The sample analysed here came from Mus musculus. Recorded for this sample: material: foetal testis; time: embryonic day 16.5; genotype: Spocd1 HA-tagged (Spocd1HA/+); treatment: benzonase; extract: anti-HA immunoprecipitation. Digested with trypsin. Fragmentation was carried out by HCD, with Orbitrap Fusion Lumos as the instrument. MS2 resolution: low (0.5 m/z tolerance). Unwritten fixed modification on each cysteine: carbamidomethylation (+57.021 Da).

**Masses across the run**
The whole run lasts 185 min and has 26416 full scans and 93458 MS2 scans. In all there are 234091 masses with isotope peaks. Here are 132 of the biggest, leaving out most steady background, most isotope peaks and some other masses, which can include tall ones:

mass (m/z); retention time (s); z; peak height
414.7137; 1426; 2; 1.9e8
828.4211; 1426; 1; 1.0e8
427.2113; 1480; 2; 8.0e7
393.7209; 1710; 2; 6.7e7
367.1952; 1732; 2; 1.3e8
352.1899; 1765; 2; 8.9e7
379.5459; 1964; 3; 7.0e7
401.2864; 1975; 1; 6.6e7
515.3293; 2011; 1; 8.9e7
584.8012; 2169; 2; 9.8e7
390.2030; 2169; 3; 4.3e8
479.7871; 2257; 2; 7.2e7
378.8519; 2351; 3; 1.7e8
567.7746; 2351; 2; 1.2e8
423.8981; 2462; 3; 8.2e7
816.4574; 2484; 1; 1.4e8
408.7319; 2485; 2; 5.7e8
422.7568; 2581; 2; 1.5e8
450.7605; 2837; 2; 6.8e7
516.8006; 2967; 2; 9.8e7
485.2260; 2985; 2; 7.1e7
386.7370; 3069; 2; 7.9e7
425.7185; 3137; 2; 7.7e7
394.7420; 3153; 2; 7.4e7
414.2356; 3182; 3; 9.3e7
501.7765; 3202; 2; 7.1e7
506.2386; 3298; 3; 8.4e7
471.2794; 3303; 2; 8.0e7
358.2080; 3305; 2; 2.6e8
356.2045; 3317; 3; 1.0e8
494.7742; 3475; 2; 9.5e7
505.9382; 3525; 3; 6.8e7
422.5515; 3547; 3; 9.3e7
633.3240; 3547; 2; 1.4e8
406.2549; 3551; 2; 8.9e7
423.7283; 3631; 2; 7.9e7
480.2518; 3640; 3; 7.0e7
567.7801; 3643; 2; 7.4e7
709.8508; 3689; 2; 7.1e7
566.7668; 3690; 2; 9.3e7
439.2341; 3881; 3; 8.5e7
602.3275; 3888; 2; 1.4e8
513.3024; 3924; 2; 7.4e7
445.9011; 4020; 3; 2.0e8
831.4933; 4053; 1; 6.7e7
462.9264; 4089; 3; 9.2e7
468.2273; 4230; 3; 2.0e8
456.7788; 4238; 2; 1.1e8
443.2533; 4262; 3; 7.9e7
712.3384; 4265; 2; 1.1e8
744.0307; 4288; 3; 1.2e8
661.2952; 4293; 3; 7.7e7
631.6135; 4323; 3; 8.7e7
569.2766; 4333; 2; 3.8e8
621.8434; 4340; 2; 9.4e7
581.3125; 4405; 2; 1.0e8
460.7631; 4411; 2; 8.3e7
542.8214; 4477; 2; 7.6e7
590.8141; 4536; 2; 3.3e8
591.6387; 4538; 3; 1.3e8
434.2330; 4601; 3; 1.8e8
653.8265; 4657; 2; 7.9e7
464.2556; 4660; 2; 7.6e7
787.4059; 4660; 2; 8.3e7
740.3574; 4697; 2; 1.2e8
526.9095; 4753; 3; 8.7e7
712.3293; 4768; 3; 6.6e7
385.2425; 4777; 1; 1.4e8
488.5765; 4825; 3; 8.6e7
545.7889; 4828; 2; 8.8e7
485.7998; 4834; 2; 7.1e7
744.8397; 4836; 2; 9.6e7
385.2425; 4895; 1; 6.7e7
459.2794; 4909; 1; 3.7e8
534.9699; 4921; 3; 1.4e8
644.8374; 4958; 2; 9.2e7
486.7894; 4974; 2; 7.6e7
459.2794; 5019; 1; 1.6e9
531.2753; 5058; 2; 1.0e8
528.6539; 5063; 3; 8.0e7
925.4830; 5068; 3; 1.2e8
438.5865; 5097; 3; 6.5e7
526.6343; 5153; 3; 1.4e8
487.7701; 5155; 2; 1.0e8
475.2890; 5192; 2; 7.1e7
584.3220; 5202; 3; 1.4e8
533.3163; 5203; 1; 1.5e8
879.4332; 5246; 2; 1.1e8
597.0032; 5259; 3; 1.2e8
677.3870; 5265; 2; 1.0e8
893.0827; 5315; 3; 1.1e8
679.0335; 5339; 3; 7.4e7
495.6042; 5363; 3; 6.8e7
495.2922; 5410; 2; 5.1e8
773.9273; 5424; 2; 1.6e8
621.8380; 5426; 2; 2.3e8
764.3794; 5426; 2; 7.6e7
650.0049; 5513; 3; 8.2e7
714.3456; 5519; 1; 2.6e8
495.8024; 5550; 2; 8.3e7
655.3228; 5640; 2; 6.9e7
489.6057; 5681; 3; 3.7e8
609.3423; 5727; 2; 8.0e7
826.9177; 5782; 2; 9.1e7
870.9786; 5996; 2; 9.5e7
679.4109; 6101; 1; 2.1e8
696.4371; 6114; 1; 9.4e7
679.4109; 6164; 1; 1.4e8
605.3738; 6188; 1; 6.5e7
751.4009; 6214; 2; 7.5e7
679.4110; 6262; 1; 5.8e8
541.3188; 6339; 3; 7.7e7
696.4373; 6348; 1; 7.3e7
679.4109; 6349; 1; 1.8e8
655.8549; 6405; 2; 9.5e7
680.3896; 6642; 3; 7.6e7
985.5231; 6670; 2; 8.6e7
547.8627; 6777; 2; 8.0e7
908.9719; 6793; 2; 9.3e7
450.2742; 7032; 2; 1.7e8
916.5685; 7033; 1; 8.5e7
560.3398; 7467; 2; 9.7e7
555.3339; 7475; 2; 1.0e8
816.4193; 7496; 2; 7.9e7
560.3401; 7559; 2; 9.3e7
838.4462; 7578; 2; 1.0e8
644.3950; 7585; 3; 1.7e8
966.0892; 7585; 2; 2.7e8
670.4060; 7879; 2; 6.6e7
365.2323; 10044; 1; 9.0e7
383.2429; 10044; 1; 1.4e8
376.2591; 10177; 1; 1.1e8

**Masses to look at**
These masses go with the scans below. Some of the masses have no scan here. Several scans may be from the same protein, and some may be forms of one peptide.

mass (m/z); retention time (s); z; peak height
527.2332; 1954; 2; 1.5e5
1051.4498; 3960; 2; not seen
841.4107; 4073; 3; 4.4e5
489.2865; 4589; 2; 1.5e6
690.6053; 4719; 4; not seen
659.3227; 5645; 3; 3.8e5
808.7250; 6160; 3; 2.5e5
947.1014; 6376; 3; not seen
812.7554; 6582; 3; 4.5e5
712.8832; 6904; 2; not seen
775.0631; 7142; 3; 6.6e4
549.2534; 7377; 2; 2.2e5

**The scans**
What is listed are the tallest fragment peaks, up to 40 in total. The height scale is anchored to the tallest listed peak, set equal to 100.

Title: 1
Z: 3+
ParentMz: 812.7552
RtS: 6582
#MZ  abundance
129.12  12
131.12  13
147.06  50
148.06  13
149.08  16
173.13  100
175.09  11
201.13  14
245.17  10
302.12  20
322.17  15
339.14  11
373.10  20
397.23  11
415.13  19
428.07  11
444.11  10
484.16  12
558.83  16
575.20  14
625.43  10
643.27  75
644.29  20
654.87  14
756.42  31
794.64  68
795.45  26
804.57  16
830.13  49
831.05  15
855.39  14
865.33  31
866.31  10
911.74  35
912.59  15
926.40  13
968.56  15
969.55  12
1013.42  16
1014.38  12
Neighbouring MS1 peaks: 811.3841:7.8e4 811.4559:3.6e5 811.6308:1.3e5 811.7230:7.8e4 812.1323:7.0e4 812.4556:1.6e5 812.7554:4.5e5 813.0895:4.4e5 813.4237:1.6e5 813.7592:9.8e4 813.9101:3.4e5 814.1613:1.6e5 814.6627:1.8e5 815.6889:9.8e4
Best hit: SIN(deam)GELYAPLQHVSAVLPGGAADR, 0.40
From: Sorting nexin-27 (Snx27, Q3UHD6), if the peptide is right
Explained peaks: a2 = 173.13; y7 = 643.27; y16²⁺ = 794.64; y17²⁺ = 830.13; y18²⁺ = 911.74; y8 = 756.42; b4 = 373.10; y7 M+1 = 644.29; y4-NH3 = 415.13; y11 = 1013.42; y7²⁺ = 322.17; y9 = 855.39; b2 = 201.13; y10 = 926.40; b5-H2O = 484.16; y11 M+1 = 1014.38; y1 = 175.09; y13²⁺ = 625.43; y5²⁺ = 245.17

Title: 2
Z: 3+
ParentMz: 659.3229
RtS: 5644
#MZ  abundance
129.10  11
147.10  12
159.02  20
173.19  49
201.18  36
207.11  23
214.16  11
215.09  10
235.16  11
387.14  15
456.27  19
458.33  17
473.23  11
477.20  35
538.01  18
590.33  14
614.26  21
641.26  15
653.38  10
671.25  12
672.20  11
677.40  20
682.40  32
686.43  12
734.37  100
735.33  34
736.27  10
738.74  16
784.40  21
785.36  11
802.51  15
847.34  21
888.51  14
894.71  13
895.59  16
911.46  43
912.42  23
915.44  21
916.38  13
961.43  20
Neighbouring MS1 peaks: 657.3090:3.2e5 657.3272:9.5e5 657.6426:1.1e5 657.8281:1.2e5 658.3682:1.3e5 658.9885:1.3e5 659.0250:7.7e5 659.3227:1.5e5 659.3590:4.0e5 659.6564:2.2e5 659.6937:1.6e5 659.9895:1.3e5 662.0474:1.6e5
Best hit: SLADIICEYPSIHQSSR, 0.99
From: DNA polymerase epsilon subunit 2 (Pole2, O54956)
Explained peaks: a2 = 173.19; y8 = 911.46; b2 = 201.18; y4 = 477.20; y11²⁺ = 682.40; y8 M+1 = 912.42; y5 = 614.26; y8²⁺ = 456.27; y9²⁺ = 538.01; y12²⁺ = 738.74; b4 = 387.14; y15²⁺ = 888.51; parent-H2O³⁺ = 653.38

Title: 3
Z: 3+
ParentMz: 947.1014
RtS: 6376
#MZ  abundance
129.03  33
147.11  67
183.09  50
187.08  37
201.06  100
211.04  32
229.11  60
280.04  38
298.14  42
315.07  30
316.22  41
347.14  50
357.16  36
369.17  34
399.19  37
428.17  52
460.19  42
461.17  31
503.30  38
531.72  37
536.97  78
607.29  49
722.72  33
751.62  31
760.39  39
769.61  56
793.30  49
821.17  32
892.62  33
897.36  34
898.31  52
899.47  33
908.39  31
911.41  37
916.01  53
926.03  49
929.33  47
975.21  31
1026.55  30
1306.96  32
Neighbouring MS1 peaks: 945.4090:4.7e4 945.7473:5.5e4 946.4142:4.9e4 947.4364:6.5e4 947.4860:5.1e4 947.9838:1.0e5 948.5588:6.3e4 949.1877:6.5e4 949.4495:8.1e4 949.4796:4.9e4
Best hit: EVSVQFLNRDDDDEDGPDADFLTVK, 0.99
From: Probable ATP-dependent RNA helicase DDX10 (Ddx10, Q80Y44)
Explained peaks: a2 = 201.06; y1 = 147.11; b2 = 229.11; y3 = 347.14; y5 = 607.29; y7 = 793.30; y4 = 460.19; b3 = 316.22; y9²⁺ = 503.30; y1-H2O = 129.03; y8 = 908.39

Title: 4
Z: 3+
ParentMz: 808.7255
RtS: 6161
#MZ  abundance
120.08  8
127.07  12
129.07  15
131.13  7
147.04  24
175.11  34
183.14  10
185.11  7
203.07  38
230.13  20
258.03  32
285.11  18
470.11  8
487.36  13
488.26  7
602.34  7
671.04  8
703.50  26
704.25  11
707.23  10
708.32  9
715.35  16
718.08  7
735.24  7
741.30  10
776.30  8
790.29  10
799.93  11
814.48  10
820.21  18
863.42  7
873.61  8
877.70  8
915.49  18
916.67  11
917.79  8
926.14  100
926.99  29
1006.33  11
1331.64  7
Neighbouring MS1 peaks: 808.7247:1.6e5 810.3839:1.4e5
Best hit: AMLPCPDYDTDTKTVLDQALR at M+1, 0.99
From: Activating signal cointegrator 1 complex subunit 3 (Ascc3, E9PZJ8)
Explained peaks: y16²⁺ = 926.14; b2 = 203.07; y1 = 175.11; y18³⁺ = 703.50; y8 = 915.49; y14²⁺ = 820.21; y6 = 715.35; y4 = 487.36; y8 M+1 = 916.67; y17²⁺ = 1006.33; y19³⁺ = 741.30; y7 = 814.48; y15²⁺ = 877.70; y17³⁺ = 671.04; b2-H2O = 185.11; y5 = 602.34

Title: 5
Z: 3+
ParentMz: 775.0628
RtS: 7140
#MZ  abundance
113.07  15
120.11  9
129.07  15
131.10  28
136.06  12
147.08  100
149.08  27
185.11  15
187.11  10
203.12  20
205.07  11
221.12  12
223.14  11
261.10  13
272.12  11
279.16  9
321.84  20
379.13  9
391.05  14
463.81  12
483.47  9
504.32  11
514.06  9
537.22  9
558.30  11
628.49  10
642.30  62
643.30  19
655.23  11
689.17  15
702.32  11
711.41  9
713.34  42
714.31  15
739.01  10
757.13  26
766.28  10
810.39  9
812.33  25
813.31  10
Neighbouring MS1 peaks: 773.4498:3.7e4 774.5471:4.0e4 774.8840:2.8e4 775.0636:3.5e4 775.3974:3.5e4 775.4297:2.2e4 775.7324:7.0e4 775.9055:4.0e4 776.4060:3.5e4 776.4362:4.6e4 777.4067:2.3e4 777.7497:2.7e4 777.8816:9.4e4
Best hit: YSQYLQLLASDTQVAPCLPR, 0.90
From: DNA-directed RNA polymerase, mitochondrial (Polrmt, Q8BKF1)
Explained peaks: y5 = 642.30; y6 = 713.34; y7 = 812.33; y5²⁺ = 321.84; y5 M+1 = 643.30; Y immonium = 136.06; a2 = 223.14; y2 = 272.12; b5 = 655.23; b6-NH3 = 766.28; y7 M+1 = 813.31; b3 = 379.13

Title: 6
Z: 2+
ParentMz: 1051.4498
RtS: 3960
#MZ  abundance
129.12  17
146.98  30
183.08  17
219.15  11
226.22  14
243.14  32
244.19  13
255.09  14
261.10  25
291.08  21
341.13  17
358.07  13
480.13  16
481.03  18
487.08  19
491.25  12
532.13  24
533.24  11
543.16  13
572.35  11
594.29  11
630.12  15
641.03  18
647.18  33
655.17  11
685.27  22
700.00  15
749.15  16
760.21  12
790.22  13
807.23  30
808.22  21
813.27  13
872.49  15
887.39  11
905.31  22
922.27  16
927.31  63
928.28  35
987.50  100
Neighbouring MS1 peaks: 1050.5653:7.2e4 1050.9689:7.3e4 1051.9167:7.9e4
Best hit: NQDECIVALHDCN(deam)GDVNK, 0.75; NQDECIVALHDCNGDVN(deam)K, 0.10
From: Ubiquitin-associated protein 2 (Ubap2, Q91VX2)
Explained peaks for the leading candidate: y6 = 647.18; b2 or y2-H2O = 243.14; y7 = 807.23; y1 = 146.98; y2 = 261.10; y5 = 532.13; y8-NH3 = 905.31; b4 = 487.08; b3-NH3 = 341.13; y8 = 922.27; b5-NH3 = 630.12; y7-NH3 = 790.22; b3 = 358.07; b6 = 760.21; y5 M+1 = 533.24

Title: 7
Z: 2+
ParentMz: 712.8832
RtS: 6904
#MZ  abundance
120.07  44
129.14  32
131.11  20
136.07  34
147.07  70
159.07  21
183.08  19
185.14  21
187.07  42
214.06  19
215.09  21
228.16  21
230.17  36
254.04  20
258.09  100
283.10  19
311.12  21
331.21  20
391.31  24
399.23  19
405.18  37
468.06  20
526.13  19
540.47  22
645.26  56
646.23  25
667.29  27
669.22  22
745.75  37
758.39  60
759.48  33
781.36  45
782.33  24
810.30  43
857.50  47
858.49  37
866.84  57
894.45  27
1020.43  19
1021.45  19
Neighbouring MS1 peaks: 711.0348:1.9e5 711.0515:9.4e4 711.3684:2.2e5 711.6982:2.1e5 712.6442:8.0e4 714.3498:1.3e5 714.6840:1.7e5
Best hit: AWFYVLGENVVK, 0.99
From: WD repeat-containing protein 19 (Wdr19, Q3UGF1)
Explained peaks: b2 = 258.09; y1 = 147.07; y7 = 758.39; y6 = 645.26; y8 = 857.50; F immonium = 120.07; b3 = 405.18; a2 = 230.17; Y immonium = 136.07; y7 M+1 = 759.48; y1-H2O = 129.14; b5 = 667.29; y6 M+1 = 646.23; y2-H2O = 228.16; W immonium = 159.07; y9 = 1020.43

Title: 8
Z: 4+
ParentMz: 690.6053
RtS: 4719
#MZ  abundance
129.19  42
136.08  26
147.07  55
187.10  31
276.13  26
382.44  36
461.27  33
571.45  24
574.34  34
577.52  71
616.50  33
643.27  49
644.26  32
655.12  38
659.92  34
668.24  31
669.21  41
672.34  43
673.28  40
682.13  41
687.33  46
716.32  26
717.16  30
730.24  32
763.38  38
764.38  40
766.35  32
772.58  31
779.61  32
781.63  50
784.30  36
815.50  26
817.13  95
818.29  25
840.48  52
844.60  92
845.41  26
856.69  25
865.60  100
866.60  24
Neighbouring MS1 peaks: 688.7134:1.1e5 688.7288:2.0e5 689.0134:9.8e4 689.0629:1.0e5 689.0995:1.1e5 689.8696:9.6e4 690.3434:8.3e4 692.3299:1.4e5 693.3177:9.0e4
Best hit: EESNTKIDLPAENSNSETIIITGKR, 0.90
From: Vigilin (Hdlbp, Q8VDJ3)
Explained peaks: y16²⁺ or b16²⁺ = 865.60; y15²⁺ = 817.13; y16³⁺ = 577.52; y14²⁺ = 781.63; y6 = 687.33; y5 = 574.34; y12²⁺ = 659.92; y11²⁺ = 616.50; y4 = 461.27; y13²⁺ = 717.16; y16-H2O³⁺ = 571.45

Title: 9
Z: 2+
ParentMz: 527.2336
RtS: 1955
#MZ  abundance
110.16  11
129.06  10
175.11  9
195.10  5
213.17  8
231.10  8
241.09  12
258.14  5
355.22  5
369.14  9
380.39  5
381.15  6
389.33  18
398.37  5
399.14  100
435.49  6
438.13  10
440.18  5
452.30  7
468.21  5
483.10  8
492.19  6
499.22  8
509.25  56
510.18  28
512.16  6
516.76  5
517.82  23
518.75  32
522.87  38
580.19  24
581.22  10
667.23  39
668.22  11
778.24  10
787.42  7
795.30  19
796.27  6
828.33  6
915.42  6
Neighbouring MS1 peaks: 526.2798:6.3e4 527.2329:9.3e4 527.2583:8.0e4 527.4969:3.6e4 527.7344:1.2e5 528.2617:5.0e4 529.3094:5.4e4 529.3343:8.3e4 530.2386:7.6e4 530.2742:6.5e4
Best hit: EEQSAGNYR, 0.99
From: WD repeat-containing protein 19 (Wdr19, Q3UGF1)
Explained peaks: y4 = 509.25; y6 = 667.23; y5 = 580.19; y7 = 795.30; y7-H2O²⁺ = 389.33; b2-H2O = 241.09; y6 M+1 = 668.22; y5 M+1 = 581.22; y7-NH3 = 778.24; b3-H2O = 369.14; y1 = 175.11; a2 = 231.10; y3 = 452.30; y4-NH3 = 492.19; y7 M+1 = 796.27; y7²⁺ = 398.37

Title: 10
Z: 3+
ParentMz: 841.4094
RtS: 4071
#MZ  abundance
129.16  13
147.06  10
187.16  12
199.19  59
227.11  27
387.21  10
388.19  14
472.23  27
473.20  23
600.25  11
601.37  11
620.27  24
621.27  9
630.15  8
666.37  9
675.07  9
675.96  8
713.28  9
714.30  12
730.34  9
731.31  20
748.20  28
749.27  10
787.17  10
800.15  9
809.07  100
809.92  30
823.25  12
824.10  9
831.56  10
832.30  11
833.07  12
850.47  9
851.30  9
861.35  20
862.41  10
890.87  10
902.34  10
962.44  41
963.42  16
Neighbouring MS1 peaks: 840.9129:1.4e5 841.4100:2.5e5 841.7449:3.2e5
Best hit: ILGENSKPNYGCQVTIQSEQEK, 0.90
From: Activating signal cointegrator 1 complex subunit 3 (Ascc3, E9PZJ8)
Explained peaks: a2 = 199.19; y8 = 962.44; y6 = 748.20; b2 = 227.11; y5 = 620.27; b13²⁺ or y6-NH3 = 731.31; y7 = 861.35; y8 M+1 = 963.42; y1 = 147.06; y7 M+1 = 862.41; b15²⁺ = 831.56; y15²⁺ = 890.87; y6 M+1 = 749.27; y5 M+1 = 621.27; y11-H2O²⁺ or y17³⁺ = 666.37

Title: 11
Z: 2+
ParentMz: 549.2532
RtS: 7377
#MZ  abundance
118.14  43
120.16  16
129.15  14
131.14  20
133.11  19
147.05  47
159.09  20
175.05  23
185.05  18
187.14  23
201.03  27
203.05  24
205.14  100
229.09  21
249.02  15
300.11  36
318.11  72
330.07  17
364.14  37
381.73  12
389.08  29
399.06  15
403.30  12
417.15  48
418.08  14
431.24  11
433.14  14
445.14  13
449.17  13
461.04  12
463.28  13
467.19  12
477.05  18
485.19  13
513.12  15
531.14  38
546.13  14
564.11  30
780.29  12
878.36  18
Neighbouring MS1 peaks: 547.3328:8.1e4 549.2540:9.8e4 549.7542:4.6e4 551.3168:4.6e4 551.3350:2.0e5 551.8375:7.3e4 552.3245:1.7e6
Best hit: DSDVFTDLSV, 0.99
From: Activating signal cointegrator 1 complex subunit 3 (Ascc3, E9PZJ8)
Explained peaks: y2 = 205.14; b3 or y3 = 318.11; b4 = 417.15; y1 = 118.14; b3-H2O = 300.11; b5 = 564.11; a4 = 389.08; b2 = 203.05; a2 = 175.05; y2-H2O = 187.14; b2-H2O = 185.05; F immonium = 120.16; b4-H2O = 399.06; b5-H2O = 546.13; y4 = 433.14; b4 M+1 = 418.08; b7 = 780.29

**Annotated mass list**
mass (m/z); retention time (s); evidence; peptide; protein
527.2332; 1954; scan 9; EEQSAGNYR; Wdr19
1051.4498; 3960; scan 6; NQDECIVALHDCN(deam)GDVNK (site uncertain); Ubap2
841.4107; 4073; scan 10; ILGENSKPNYGCQVTIQSEQEK; Ascc3
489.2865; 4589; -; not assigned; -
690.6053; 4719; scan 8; EESNTKIDLPAENSNSETIIITGKR; Hdlbp
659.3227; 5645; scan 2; SLADIICEYPSIHQSSR; Pole2
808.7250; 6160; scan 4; AMLPCPDYDTDTKTVLDQALR at M+1; Ascc3
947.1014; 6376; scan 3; EVSVQFLNRDDDDEDGPDADFLTVK; Ddx10
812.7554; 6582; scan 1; SIN(deam)GELYAPLQHVSAVLPGGAADR (only a guess); Snx27, if the peptide is right
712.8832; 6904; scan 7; AWFYVLGENVVK; Wdr19
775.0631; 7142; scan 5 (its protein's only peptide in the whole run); YSQYLQLLASDTQVAPCLPR; Polrmt (rests on one peptide)
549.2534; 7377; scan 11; DSDVFTDLSV; Ascc3

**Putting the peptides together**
- Scans 4, 10 and 11: 3 peptides of Activating signal cointegrator 1 complex subunit 3 (Ascc3, E9PZJ8). These scans cover residues 313-334, 1903-1923 and 2189-2198 of its 2198 residues.
- Scans 7 and 9: 2 peptides of WD repeat-containing protein 19 (Wdr19, Q3UGF1). These scans cover residues 408-419 and 1115-1123 of its 1341 residues.